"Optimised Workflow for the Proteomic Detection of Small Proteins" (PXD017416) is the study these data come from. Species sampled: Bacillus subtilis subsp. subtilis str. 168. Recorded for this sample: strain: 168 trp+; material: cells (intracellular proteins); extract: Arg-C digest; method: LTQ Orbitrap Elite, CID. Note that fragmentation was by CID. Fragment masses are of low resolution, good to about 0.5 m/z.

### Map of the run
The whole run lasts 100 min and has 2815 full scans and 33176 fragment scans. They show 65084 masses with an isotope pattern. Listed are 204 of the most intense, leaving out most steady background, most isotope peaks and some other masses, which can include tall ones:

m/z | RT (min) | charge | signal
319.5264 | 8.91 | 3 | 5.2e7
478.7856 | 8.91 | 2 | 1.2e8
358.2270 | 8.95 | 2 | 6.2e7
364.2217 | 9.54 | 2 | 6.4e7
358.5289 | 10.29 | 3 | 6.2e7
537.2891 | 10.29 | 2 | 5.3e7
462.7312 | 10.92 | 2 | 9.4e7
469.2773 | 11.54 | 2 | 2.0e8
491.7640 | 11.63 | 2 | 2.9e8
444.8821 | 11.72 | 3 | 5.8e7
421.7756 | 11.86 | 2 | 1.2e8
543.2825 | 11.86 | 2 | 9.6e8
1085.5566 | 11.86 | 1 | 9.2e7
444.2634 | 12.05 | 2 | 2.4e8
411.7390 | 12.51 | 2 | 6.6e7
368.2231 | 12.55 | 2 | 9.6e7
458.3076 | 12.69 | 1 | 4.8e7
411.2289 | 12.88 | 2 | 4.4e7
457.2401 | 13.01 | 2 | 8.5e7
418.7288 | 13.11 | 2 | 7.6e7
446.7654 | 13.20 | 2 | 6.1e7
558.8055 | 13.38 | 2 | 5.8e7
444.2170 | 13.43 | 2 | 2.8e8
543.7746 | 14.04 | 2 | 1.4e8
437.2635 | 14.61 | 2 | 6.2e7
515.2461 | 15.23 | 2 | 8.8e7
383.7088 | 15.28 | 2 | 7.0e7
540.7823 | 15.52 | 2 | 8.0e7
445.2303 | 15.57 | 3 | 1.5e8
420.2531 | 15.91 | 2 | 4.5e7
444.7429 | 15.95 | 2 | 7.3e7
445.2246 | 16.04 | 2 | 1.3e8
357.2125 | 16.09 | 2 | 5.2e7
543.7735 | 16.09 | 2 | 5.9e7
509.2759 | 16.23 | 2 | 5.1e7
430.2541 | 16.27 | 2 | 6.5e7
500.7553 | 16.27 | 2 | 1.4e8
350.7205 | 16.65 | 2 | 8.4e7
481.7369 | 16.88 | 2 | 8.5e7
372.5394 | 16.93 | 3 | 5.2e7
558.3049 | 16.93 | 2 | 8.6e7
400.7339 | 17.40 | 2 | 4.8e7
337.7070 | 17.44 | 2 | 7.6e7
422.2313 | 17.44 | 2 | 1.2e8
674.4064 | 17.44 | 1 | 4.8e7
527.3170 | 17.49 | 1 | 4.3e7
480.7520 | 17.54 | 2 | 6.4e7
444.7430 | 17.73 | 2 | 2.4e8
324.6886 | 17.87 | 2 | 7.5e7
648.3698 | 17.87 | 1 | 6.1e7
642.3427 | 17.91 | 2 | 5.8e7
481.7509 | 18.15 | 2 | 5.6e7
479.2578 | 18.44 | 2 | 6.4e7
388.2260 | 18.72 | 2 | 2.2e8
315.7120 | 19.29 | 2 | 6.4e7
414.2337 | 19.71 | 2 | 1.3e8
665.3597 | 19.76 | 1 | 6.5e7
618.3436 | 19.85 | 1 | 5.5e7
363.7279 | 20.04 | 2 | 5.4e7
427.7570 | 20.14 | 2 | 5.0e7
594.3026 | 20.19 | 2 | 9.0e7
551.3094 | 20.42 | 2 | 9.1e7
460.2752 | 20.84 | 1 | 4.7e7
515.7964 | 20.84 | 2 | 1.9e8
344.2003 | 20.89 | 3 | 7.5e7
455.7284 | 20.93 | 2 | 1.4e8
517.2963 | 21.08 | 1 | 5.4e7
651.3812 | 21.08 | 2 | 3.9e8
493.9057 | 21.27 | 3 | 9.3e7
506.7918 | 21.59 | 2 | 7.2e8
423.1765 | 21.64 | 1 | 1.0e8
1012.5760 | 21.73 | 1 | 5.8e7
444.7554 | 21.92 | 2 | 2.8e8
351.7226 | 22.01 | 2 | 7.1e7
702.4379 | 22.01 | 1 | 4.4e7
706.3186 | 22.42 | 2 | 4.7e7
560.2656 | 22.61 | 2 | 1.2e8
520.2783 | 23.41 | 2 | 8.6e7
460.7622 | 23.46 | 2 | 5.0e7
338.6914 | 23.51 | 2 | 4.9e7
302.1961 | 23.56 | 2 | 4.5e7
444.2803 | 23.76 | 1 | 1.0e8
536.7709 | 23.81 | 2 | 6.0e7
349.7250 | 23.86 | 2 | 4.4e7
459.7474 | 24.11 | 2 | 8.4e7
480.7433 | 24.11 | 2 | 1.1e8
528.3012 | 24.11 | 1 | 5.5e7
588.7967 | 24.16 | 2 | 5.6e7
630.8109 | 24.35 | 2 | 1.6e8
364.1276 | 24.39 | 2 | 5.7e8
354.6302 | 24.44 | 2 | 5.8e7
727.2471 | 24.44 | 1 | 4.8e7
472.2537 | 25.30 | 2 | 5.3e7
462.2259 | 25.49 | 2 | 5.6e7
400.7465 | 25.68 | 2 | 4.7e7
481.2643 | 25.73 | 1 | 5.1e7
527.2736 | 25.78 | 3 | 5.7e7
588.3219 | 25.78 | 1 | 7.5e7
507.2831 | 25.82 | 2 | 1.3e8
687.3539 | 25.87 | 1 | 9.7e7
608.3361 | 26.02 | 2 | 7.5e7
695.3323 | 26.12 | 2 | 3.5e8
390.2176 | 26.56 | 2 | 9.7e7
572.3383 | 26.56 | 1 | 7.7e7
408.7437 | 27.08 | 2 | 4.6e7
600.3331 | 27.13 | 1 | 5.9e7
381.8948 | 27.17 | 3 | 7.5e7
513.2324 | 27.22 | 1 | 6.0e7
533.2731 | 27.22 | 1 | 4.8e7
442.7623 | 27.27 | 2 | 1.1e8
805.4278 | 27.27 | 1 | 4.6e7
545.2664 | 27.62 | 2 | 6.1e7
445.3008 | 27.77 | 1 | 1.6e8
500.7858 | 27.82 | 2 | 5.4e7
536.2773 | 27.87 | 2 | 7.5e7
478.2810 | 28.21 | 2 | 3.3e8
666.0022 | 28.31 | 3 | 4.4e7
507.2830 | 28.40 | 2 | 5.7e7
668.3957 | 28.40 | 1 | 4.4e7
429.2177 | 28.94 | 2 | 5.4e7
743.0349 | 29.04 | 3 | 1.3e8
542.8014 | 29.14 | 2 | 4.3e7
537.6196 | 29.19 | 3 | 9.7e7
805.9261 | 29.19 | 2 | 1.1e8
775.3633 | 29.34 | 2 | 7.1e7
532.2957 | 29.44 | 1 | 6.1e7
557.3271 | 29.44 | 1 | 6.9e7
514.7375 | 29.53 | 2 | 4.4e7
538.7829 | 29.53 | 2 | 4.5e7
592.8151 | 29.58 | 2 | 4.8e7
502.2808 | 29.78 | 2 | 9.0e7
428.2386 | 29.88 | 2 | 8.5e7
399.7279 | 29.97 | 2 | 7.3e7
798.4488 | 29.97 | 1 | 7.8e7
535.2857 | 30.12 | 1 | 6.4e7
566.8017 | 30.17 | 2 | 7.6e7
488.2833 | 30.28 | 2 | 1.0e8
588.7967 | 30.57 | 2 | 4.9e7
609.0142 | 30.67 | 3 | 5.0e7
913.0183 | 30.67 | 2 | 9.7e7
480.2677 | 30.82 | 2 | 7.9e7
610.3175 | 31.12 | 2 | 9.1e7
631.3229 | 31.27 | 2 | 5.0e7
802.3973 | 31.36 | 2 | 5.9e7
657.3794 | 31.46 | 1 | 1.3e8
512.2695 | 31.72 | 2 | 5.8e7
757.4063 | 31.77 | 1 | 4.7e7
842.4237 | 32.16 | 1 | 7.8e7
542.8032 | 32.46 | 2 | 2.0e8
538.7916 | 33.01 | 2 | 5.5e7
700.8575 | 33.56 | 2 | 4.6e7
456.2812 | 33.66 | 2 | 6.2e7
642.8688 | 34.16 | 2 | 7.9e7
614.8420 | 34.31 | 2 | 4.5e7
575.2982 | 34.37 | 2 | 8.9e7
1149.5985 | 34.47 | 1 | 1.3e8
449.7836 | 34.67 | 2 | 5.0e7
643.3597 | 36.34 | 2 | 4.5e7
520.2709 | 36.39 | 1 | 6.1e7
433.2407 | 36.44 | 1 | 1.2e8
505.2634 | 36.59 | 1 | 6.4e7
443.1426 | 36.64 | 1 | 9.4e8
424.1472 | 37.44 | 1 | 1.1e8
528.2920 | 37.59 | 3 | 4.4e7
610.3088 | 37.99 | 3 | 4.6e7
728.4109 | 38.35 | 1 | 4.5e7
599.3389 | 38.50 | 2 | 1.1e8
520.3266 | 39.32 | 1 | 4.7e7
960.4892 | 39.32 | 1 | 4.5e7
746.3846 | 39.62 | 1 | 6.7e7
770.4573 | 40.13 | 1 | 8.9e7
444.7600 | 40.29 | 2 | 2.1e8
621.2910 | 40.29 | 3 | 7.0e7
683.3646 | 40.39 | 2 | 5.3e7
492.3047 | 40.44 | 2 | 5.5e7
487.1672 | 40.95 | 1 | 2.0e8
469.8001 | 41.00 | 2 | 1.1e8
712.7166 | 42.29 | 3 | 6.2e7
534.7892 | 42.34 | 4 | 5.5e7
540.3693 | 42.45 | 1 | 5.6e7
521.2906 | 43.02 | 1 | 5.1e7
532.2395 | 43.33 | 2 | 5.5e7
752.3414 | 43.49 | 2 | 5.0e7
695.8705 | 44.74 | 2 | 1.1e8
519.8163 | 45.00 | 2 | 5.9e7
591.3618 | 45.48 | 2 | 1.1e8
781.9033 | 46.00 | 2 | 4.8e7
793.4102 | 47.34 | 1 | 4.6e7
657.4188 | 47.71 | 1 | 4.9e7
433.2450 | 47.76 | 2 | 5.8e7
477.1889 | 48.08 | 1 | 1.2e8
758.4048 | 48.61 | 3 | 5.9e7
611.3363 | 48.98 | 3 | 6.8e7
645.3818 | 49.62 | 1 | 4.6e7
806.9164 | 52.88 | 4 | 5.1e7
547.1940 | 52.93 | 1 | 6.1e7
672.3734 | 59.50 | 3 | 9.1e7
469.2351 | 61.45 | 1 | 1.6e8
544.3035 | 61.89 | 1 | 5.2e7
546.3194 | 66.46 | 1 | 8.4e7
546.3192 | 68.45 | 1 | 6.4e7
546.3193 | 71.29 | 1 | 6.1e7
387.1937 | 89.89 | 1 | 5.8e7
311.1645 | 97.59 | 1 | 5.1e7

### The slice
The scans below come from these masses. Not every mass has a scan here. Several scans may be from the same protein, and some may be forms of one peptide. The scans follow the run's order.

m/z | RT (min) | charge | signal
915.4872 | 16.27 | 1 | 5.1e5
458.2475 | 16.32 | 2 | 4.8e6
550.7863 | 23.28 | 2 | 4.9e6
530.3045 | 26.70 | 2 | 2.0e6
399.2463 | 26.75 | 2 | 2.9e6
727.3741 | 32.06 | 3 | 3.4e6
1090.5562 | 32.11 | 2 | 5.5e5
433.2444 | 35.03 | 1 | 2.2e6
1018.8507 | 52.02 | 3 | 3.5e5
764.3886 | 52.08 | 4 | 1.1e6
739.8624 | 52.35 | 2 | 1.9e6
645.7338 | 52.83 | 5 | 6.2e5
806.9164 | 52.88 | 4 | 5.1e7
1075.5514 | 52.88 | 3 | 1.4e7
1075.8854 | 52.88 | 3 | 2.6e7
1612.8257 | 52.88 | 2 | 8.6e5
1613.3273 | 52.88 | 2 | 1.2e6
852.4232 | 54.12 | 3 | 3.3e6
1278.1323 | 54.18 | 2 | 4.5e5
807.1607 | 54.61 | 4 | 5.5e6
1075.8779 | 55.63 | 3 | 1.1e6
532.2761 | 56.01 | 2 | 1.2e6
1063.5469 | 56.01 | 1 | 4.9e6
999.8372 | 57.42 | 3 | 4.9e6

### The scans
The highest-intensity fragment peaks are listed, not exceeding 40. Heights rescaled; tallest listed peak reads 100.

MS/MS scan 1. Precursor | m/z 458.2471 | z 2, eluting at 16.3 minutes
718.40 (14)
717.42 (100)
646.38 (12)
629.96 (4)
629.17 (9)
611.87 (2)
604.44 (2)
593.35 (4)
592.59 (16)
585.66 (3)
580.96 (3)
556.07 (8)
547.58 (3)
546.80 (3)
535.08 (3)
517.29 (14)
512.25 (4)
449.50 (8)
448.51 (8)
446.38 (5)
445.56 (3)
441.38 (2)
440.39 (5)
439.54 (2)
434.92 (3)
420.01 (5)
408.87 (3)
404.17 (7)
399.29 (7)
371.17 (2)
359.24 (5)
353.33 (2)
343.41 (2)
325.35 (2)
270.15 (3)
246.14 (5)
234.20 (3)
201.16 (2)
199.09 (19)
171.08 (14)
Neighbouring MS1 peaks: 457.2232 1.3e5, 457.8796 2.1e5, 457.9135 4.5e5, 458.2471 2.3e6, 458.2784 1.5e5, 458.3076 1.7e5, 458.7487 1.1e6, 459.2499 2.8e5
Fragment annotation:
y3 404.17
y4 517.29
y5 646.38
y6 717.42
y6²⁺ 359.24
y7²⁺ 408.87
b2 199.09
b3 270.15
b4 399.29
b5 512.25
a2 171.08
p-H2O²⁺ 449.50
y6+i 718.40
Hits: {"VVAEINDR": "firm"}
Source protein: Pyruvate dehydrogenase E1 component subunit beta (pdhB, P21882)

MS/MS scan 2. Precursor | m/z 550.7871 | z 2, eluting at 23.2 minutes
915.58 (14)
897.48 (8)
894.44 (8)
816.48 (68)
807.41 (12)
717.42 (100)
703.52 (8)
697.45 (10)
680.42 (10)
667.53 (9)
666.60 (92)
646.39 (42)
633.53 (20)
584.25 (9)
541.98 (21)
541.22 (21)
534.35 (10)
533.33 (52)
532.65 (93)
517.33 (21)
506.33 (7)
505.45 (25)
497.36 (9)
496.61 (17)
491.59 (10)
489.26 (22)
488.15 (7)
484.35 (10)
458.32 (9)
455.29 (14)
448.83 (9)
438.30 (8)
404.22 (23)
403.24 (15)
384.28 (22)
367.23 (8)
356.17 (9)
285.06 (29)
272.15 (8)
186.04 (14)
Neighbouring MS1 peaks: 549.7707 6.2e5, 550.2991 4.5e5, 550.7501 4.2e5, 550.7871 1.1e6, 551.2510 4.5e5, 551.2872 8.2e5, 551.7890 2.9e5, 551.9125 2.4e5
Relative to scan 1, the neutral mass is about 185.08 Da heavier. The peaks in common include scan 1's y3, y4, y5 and y6. Shifted by that mass: scan 1's b2 to 384.28 (b4 here), b3 to 455.29 (b5 here), b4 to 584.25 (b6 here), b5 to 697.45 (b7 here).
Fragment annotation:
y3 404.22
y4 517.33
y5 646.39
y6 717.42
y7 816.48
y8 915.58
y8²⁺ 458.32
b2 186.04
b3 285.06
b4 384.28
b5 455.29
b6 584.25
b7 697.45
y2-H2O 272.15
y8-H2O 897.48
b4-NH3 367.23
b5-NH3 438.30
b7-NH3 680.42
Hits: {"ANVVAEINDR": "firm"}
Source protein: Pyruvate dehydrogenase E1 component subunit beta (pdhB, P21882)

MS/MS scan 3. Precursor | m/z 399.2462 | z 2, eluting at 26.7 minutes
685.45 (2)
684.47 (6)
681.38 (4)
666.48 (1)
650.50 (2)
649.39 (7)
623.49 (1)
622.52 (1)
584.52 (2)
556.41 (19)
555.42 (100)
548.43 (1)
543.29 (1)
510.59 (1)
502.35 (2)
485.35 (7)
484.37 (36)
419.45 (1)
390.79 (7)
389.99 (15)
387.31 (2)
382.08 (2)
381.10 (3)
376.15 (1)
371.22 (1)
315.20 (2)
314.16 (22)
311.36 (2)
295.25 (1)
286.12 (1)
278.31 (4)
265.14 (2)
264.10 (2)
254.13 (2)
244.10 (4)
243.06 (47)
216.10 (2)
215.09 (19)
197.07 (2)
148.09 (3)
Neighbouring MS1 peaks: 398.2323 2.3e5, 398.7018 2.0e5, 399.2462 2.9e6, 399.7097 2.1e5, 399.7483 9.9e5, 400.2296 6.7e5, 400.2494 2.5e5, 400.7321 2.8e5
Fragment annotation:
y4 484.37
y5 555.42
y5²⁺ 278.31
y6 684.47
b3 314.16
a2 215.09
b2 or y4²⁺ 243.06
p-H2O²⁺ 389.99
y4+i 485.35
y5+i 556.41
y6+i 685.45
Hits: {"LEAPVLR": "firm"}
Source protein: Pyruvate dehydrogenase E1 component subunit beta (pdhB, P21882)

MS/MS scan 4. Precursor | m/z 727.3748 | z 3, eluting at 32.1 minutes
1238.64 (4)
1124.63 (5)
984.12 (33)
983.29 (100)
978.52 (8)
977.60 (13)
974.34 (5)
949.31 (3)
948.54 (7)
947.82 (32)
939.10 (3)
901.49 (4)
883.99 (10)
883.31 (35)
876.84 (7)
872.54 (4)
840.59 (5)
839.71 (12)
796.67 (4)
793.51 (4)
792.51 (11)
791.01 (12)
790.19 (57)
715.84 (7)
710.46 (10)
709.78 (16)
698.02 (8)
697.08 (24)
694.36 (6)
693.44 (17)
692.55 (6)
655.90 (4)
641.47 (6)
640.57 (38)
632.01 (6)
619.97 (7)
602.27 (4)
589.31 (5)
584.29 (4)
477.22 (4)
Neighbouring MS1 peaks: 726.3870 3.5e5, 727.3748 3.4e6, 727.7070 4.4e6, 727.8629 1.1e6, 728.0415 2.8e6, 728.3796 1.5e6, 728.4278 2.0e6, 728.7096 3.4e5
Fragment annotation:
y5 589.31
y11²⁺ 640.57
y12²⁺ 697.08
y13²⁺ 790.19
y14²⁺ 839.71
y15²⁺ 883.31
y16²⁺ 947.82
y17²⁺ 983.29
b6 602.27
b8 901.49
b14²⁺ 796.67
b6-H2O 584.29
Hits: {"SQAESVWLPNHKDVLETAR": "good"}
Source protein: Pyruvate dehydrogenase E1 component subunit beta (pdhB, P21882)

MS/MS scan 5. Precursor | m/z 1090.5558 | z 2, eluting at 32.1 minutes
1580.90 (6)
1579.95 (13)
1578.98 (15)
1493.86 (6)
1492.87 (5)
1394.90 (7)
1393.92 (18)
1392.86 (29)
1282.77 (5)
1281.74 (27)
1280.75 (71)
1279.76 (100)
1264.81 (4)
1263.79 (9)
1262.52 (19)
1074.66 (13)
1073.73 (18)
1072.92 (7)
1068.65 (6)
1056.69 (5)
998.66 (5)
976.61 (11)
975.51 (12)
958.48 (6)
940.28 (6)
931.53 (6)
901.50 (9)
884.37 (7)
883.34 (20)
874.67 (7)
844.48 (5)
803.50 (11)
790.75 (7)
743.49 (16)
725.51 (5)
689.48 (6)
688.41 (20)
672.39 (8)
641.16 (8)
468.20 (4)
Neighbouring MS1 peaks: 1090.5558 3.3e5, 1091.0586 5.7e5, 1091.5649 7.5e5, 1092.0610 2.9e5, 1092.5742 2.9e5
Fragment annotation:
y6 688.41
y7 803.50
y8 931.53
y9 1068.65
y11 1279.76
y12 1392.86
y13 1578.98
y15²⁺ 883.34
b8 901.50
b9 998.66
b13 1492.87
y6+i 689.48
y11+i 1280.75
y12+i 1393.92
y13+i 1579.95
Hits: {"SQAESVWLPNHKDVLETAR": "firm"}
Source protein: Pyruvate dehydrogenase E1 component subunit beta (pdhB, P21882)

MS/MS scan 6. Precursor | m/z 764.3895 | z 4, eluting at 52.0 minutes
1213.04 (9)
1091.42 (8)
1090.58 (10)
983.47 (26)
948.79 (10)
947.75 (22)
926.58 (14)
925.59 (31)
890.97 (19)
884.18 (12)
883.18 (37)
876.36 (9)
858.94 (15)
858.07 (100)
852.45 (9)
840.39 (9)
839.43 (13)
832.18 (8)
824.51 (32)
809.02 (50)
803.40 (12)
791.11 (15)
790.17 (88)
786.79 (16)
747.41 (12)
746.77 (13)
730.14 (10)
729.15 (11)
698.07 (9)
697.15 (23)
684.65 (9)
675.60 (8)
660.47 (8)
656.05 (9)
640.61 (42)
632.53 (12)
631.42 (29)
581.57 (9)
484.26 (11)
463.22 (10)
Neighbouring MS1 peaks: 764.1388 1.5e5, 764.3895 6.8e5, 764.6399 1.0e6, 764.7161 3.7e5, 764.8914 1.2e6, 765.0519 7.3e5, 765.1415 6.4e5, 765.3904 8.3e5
Relative to scan 4, the neutral mass is about 874.43 Da heavier. Recurring here: that scan's y11²⁺, y12²⁺, y13²⁺, y14²⁺, y15²⁺, y16²⁺ and y17²⁺.
Fragment annotation:
y7 803.40
y11²⁺ 640.61
y12²⁺ 697.15
y13²⁺ 790.17
y14²⁺ 839.43
y15²⁺ 883.18
y16²⁺ 947.75
y17²⁺ 983.47
y17³⁺ 656.05
y21²⁺ 1213.04
y21³⁺ 809.02
y22³⁺ 858.07
y23³⁺ 890.97
b5 484.26
b6 631.42
b15²⁺ 832.18
b10 or y19²⁺ 1090.58
b6+i 632.53
Hits: {"APDTVFPFSQAESVWLPNHKDVLETAR": "good"}
Source protein: Pyruvate dehydrogenase E1 component subunit beta (pdhB, P21882)

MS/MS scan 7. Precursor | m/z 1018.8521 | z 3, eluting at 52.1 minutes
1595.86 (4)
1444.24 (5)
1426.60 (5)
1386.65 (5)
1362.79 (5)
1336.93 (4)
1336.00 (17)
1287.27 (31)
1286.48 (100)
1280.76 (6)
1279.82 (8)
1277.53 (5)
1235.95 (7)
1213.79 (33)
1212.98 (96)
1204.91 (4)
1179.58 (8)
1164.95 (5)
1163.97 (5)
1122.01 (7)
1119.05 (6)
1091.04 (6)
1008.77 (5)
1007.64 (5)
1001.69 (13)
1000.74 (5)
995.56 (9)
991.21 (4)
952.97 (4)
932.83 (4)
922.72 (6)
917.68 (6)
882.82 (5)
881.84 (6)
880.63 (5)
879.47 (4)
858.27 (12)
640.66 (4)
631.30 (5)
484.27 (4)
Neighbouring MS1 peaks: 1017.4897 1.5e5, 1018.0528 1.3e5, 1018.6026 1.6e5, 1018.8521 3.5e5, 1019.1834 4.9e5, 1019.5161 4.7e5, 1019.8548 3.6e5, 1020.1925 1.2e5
The same neutral mass as scan 6, in a different charge state and at about the same time. Recurring here: scan 6's b5, b6 and y21²⁺.
Fragment annotation:
y11 1279.82
y20²⁺ 1163.97
y21²⁺ 1212.98
y22²⁺ 1286.48
y23²⁺ 1336.00
y26³⁺ 995.56
b5 484.27
b6 631.30
b16-H2O²⁺ 879.47
y22³⁺ or b8-NH3 858.27
y11+i 1280.76
Hits: {"APDTVFPFSQAESVWLPNHKDVLETAR": "good"}
Source protein: Pyruvate dehydrogenase E1 component subunit beta (pdhB, P21882)

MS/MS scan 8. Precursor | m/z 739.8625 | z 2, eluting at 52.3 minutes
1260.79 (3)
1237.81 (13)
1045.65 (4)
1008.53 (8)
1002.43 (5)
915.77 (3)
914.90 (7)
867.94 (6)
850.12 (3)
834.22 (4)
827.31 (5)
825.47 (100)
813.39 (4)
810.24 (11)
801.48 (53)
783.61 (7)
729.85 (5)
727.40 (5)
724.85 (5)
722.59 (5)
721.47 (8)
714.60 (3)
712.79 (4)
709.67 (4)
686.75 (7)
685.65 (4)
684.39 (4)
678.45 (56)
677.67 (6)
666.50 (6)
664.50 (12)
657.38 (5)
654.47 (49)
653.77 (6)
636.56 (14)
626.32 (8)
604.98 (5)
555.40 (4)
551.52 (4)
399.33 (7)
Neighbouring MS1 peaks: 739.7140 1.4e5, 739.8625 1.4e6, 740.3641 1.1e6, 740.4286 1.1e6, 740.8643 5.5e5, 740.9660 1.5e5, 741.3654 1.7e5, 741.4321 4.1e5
Fragment annotation:
y6 678.45
y7 825.47
y11 1237.81
b6 555.40
b7 654.47
b8 801.48
b10 1045.65
b12 1260.79
y9-NH3 1008.53
b7-H2O 636.56
b8-H2O 783.61
Hits: {"VAAPDTVFPFSQAE": "good"}
Source protein: Pyruvate dehydrogenase E1 component subunit beta (pdhB, P21882)

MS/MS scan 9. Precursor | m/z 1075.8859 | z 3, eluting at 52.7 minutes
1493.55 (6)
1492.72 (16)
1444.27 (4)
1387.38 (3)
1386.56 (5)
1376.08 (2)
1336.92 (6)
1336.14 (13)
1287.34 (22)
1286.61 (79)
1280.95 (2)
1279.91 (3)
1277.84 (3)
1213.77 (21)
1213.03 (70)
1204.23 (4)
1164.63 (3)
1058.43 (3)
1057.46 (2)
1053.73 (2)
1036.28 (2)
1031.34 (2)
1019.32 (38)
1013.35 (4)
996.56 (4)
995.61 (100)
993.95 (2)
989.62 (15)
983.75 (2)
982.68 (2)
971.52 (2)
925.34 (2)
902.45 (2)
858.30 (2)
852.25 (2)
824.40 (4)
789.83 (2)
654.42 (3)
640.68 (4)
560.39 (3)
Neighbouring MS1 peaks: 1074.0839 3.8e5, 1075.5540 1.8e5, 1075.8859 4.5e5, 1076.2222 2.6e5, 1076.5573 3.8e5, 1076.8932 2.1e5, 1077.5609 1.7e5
Against scan 7, this peptide measures about 171.10 Da heavier. Recurring here: that scan's y21²⁺, y22²⁺, y23²⁺ and y26³⁺.
Fragment annotation:
y21²⁺ 1213.03
y22²⁺ 1286.61
y22³⁺ 858.30
y23²⁺ 1336.14
y25²⁺ 1444.27
y26²⁺ 1492.72
y26³⁺ 995.61
y27³⁺ 1019.32
b7 654.42
b16²⁺ 824.40
y26-H2O³⁺ 989.62
Hits: {"VAAPDTVFPFSQ(deam)AESVWLPNHKDVLETAR": "fair", "VAAPDTVFPFSQAESVWLPN(deam)HKDVLETAR": "speculative"}
Localization is not certain.
Source protein: Pyruvate dehydrogenase E1 component subunit beta (pdhB, P21882), if the peptide is right

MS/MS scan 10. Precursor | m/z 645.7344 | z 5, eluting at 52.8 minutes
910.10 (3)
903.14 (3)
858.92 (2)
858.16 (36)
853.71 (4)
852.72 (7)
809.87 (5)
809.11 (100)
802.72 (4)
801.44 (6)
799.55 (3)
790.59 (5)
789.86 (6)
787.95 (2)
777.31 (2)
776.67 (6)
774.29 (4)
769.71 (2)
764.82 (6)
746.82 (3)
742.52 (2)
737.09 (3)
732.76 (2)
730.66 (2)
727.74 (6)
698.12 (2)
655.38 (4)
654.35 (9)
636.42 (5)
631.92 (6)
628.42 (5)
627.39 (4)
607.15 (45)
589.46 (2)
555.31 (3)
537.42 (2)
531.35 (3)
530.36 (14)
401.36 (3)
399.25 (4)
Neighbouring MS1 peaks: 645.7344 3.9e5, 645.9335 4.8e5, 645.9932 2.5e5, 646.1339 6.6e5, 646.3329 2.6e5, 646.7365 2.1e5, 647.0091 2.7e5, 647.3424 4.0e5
Against scan 6, the neutral mass is about 170.11 Da heavier. Recurring here: that scan's y21³⁺ and y22³⁺. Shifted by that mass: scan 6's b5 to 654.35 (b7 here), b6 to 801.44 (b8 here).
Fragment annotation:
y5 589.46
y21³⁺ 809.11
y22³⁺ 858.16
b6 555.31
b7 654.35
b8 801.44
b7+i 655.38
Hits: {"VAAPDTVFPFSQAESVWLPNHKDVLETAR": "good"}
Source protein: Pyruvate dehydrogenase E1 component subunit beta (pdhB, P21882)

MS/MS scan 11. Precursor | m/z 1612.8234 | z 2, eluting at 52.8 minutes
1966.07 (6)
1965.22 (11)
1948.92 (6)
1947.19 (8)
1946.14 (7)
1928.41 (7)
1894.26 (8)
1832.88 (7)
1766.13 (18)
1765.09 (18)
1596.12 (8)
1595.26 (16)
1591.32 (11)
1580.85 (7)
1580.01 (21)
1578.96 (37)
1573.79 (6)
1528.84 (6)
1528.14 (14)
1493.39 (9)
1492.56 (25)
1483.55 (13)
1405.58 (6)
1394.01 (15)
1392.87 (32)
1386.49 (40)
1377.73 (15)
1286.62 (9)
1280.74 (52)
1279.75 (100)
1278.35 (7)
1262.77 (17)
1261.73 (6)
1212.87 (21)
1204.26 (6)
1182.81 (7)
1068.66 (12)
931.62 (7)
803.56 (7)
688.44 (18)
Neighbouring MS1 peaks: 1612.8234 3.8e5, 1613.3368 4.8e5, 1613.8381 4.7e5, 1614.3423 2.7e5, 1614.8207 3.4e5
Compared with scan 7, the neutral mass is about 170.10 Da heavier. The peaks in common include that scan's y11, y21²⁺ and y22²⁺.
Fragment annotation:
y6 688.44
y7 803.56
y8 931.62
y9 1068.66
y10 1182.81
y11 1279.75
y12 1392.87
y13 1578.96
y15 1765.09
y16 1894.26
y17 1965.22
y21²⁺ 1212.87
y22²⁺ 1286.62
y24²⁺ 1386.49
y26²⁺ 1492.56
y27²⁺ 1528.14
b17 1832.88
b18 1946.14
y11-H2O 1261.73
y11-NH3 1262.77
y26-H2O²⁺ 1483.55
y11+i 1280.74
y12+i 1394.01
y13+i 1580.01
y15+i 1766.13
y17+i 1966.07
Hits: {"VAAPDTVFPFSQAESVWLPNHKDVLETAR": "firm"}
Source protein: Pyruvate dehydrogenase E1 component subunit beta (pdhB, P21882)

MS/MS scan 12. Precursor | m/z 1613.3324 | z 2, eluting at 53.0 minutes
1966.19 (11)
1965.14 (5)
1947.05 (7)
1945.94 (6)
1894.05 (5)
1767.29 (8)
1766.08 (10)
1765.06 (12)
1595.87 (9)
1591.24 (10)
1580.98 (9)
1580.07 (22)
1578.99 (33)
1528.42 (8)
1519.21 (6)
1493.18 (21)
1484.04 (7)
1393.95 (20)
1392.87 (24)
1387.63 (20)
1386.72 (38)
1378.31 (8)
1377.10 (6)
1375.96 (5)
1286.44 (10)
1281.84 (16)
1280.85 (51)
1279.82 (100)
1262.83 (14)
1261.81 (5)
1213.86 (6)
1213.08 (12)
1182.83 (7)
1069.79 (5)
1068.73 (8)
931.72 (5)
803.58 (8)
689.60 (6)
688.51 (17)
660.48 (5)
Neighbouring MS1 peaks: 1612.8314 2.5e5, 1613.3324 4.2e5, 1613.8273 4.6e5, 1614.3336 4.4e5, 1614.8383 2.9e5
Against scan 11, the neutral mass is about 1.02 Da heavier. The peaks in common include that scan's y12, y13, y15, y16, y17, y21²⁺, y24²⁺ and y27²⁺.
Fragment annotation:
y6 688.51
y7 803.58
y8 931.72
y9 1068.73
y10 1182.83
y11 1279.82
y12 1392.87
y13 1578.99
y15 1765.06
y16 1894.05
y17 1965.14
y21²⁺ 1213.08
y24²⁺ 1386.72
y26²⁺ 1493.18
y27²⁺ 1528.42
y11-NH3 1262.83
y26-H2O²⁺ 1484.04
y6+i 689.60
y9+i 1069.79
y11+i 1280.85
y12+i 1393.95
y13+i 1580.07
y15+i 1766.08
Hits: {"VAAPDTVFPFSQ(deam)AESVWLPNHKDVLETAR": "tentative", "VAAPDTVFPFSQAESVWLPNHKDVLETAR with an M+1 precursor": "speculative", "VAAPDTVFPFSQAESVWLPN(deam)HKDVLETAR": "speculative"}
Either deamidation, or the instrument picked a heavier isotope.
Source protein: Pyruvate dehydrogenase E1 component subunit beta (pdhB, P21882)

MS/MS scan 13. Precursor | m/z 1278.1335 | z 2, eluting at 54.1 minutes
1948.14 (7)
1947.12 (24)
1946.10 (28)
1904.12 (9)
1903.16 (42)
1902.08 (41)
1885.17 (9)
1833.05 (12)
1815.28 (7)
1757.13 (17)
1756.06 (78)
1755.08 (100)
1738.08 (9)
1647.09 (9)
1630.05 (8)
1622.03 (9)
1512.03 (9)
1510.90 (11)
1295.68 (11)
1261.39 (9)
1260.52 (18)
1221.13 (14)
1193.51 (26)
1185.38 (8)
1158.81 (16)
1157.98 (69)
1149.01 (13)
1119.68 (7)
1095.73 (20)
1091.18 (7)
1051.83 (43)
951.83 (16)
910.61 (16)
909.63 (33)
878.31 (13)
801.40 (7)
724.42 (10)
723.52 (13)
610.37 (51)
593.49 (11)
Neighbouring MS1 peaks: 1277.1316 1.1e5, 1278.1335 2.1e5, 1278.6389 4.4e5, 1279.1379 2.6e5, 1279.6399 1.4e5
Against scan 11, the neutral mass is about 669.38 Da lighter. Recurring here: that scan's b17 and b18. Moved by the same mass: that scan's y11 to 610.37 (y5 here), y12 to 723.52 (y6 here), y13 to 909.63 (y7 here), y15 to 1095.73 (y9 here), y17 to 1295.68 (y11 here).
Fragment annotation:
y5 610.37
y6 723.52
y7 909.63
y9 1095.73
y11 1295.68
y13 1510.90
y15 1755.08
y15²⁺ 878.31
y16 1902.08
y16²⁺ 951.83
y18²⁺ 1051.83
y20²⁺ 1157.98
y21²⁺ 1193.51
b8 801.40
b16 1647.09
b17 1833.05
b18 1946.10
y5-NH3 593.49
b16-NH3 1630.05
y7+i 910.61
y13+i 1512.03
y15+i 1756.06
y16+i 1903.16
b18+i 1947.12
Hits: {"VAAPDTVFPFSQAESVWLPNHKD": "firm"}
Source protein: Pyruvate dehydrogenase E1 component subunit beta (pdhB, P21882)

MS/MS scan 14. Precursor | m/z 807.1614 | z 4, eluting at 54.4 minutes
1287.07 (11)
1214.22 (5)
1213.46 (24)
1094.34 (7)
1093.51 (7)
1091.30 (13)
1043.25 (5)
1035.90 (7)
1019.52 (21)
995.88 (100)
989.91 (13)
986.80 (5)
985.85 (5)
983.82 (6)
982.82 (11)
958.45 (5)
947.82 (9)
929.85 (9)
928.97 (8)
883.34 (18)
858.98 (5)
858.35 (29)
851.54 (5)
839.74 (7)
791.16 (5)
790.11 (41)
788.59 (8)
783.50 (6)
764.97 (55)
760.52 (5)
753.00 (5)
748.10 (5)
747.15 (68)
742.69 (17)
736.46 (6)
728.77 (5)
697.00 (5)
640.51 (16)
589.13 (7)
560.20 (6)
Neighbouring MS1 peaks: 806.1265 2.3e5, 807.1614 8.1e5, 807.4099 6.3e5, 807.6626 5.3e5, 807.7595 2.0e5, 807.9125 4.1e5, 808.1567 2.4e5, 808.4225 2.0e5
Fragment annotation:
y11²⁺ 640.51
y12²⁺ 697.00
y13²⁺ 790.11
y14²⁺ 839.74
y15²⁺ 883.34
y16²⁺ 947.82
y17²⁺ 982.82
y19²⁺ 1091.30
y21²⁺ 1213.46
y22²⁺ 1287.07
y22³⁺ 858.35
y26³⁺ 995.88
y27³⁺ 1019.52
b8-H2O 783.50
Hits: {"VAAPDTVFPFSQ(deam)AESVWLPNHKDVLETAR": "speculative", "VAAPDTVFPFSQAESVWLPN(deam)HKDVLETAR": "speculative"}
Localization is not certain.
Source protein: Pyruvate dehydrogenase E1 component subunit beta (pdhB, P21882), if the peptide is right

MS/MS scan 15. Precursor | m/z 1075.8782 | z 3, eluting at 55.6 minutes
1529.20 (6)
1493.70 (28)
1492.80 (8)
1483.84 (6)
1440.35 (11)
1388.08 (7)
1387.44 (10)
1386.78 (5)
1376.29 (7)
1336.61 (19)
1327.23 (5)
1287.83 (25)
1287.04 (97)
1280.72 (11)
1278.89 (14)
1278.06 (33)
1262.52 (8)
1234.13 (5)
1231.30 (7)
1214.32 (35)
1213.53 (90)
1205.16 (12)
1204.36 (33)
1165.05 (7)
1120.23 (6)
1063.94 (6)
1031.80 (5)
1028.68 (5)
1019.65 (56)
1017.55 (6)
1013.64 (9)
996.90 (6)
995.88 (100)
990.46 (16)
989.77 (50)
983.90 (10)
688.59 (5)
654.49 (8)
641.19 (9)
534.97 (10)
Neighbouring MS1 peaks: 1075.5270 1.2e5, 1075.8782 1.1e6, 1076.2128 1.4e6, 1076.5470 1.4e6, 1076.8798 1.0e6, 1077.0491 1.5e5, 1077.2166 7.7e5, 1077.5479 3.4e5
Against scan 11, the neutral mass is about 0.98 Da heavier. Recurring here: that scan's y6, y22²⁺, y24²⁺ and y26²⁺.
Fragment annotation:
y6 688.59
y9²⁺ 534.97
y11 1280.72
y11²⁺ 641.19
y17²⁺ 983.90
y20²⁺ 1165.05
y21²⁺ 1213.53
y22²⁺ 1287.04
y23²⁺ 1336.61
y24²⁺ 1386.78
y26²⁺ 1492.80
y26³⁺ 995.88
y27³⁺ 1019.65
b7 654.49
b26²⁺ 1440.35
y11-H2O 1262.52
y23-H2O²⁺ 1327.23
y26-H2O²⁺ 1483.84
a10 1017.55
Hits: {"VAAPDTVFPFSQAESVWLPN(deam)HKDVLETAR": "fair", "VAAPDTVFPFSQ(deam)AESVWLPNHKDVLETAR": "speculative"}
Localization is not certain.
Source protein: Pyruvate dehydrogenase E1 component subunit beta (pdhB, P21882), if the peptide is right

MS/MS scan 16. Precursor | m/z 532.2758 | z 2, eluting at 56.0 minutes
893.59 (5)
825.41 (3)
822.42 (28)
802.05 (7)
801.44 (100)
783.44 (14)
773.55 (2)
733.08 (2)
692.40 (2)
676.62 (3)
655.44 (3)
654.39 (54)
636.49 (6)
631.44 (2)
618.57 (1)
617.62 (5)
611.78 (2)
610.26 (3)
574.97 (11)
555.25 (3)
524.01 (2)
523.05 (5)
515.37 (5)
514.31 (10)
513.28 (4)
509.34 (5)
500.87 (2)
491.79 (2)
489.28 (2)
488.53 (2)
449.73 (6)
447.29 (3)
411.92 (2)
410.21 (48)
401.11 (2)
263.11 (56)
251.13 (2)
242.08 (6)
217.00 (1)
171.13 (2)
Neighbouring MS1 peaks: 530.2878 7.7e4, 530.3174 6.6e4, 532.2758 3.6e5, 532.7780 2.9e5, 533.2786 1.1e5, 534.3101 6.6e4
Relative to scan 8, this peptide measures about 415.17 Da lighter. Recurring here: scan 8's b6, b7 and b8. Moved by the same mass: scan 8's y6 to 263.11 (y2 here), y7 to 410.21 (y3 here), y11 to 822.42 (y7 here).
Fragment annotation:
y2 263.11
y3 410.21
y4 509.34
y5 610.26
y7 822.42
y8 893.59
b2 171.13
b3 242.08
b6 555.25
b7 654.39
b8 801.44
b7-H2O 636.49
b8-H2O 783.44
b7+i 655.44
Hits: {"VAAPDTVFPF": "firm"}
Source protein: Pyruvate dehydrogenase E1 component subunit beta (pdhB, P21882)

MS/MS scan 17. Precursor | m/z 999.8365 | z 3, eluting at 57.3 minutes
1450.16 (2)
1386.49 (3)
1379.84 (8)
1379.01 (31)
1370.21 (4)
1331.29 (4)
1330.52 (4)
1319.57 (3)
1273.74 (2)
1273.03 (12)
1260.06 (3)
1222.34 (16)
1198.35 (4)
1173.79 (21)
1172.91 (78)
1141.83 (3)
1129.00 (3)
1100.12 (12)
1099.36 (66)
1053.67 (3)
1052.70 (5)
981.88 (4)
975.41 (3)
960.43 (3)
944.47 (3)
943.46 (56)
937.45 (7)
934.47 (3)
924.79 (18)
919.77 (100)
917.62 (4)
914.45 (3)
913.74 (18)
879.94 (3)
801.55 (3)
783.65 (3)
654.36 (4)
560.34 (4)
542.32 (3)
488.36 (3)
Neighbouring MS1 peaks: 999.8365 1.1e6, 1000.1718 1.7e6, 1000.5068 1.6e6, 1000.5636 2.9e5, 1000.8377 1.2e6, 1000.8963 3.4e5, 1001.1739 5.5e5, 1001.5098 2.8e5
Compared with scan 11, the neutral mass is about 227.14 Da lighter. Moved by the same mass, divided by the ion's charge: scan 11's y11 to 1052.70 (y9 here), y21²⁺ to 1099.36 (y19²⁺ here), y22²⁺ to 1172.91 (y20²⁺ here), y24²⁺ to 1273.03 (y22²⁺ here), y26²⁺ to 1379.01 (y24²⁺ here).
Fragment annotation:
y9 1052.70
y19²⁺ 1099.36
y20²⁺ 1172.91
y21²⁺ 1222.34
y22²⁺ 1273.03
y24²⁺ 1379.01
y24³⁺ 919.77
y25³⁺ 943.46
b7 654.36
b8 801.55
y24-H2O³⁺ 913.74
y16-H2O²⁺ or y16-NH3²⁺ 924.79
y9+i 1053.67
Hits: {"VAAPDTVFPFSQAESVWLPNHKDVLET": "good"}
Source protein: Pyruvate dehydrogenase E1 component subunit beta (pdhB, P21882)

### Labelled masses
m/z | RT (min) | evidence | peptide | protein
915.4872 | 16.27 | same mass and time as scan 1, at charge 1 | VVAEINDR | pdhB
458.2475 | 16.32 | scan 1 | VVAEINDR | pdhB
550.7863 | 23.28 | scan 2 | ANVVAEINDR | pdhB
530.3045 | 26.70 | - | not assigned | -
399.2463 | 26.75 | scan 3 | LEAPVLR | pdhB
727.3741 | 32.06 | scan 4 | SQAESVWLPNHKDVLETAR | pdhB
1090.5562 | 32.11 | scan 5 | SQAESVWLPNHKDVLETAR | pdhB
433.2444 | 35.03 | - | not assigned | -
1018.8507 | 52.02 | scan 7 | APDTVFPFSQAESVWLPNHKDVLETAR | pdhB
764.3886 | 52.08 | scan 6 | APDTVFPFSQAESVWLPNHKDVLETAR | pdhB
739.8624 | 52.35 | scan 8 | VAAPDTVFPFSQAE | pdhB
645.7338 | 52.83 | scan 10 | VAAPDTVFPFSQAESVWLPNHKDVLETAR | pdhB
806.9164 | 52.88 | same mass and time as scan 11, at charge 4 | VAAPDTVFPFSQAESVWLPNHKDVLETAR | pdhB
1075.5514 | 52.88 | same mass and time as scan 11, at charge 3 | VAAPDTVFPFSQAESVWLPNHKDVLETAR | pdhB
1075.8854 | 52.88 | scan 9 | VAAPDTVFPFSQ(deam)AESVWLPNHKDVLETAR (uncertain) | pdhB, if the peptide is right
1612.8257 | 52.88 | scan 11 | VAAPDTVFPFSQAESVWLPNHKDVLETAR | pdhB
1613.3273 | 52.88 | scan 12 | VAAPDTVFPFSQ(deam)AESVWLPNHKDVLETAR (uncertain) | pdhB
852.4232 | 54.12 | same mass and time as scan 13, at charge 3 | VAAPDTVFPFSQAESVWLPNHKD | pdhB
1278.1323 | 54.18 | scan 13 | VAAPDTVFPFSQAESVWLPNHKD | pdhB
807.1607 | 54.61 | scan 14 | VAAPDTVFPFSQ(deam)AESVWLPNHKDVLETAR (only a guess) | pdhB, if the peptide is right
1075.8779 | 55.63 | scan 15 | VAAPDTVFPFSQAESVWLPN(deam)HKDVLETAR (uncertain) | pdhB, if the peptide is right
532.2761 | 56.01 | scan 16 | VAAPDTVFPF | pdhB
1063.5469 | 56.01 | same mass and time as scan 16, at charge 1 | VAAPDTVFPF | pdhB
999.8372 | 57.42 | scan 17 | VAAPDTVFPFSQAESVWLPNHKDVLET | pdhB

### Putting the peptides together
- Scans 1, 2, 3, 4, 5, 6, 7, 8, 10, 11, 12, 13, 16 and 17: 10 peptides of Pyruvate dehydrogenase E1 component subunit beta (pdhB, P21882). These scans cover residues 271-280 and 285-320 of its 325 residues. Scans 9, 14 and 15 may belong here too.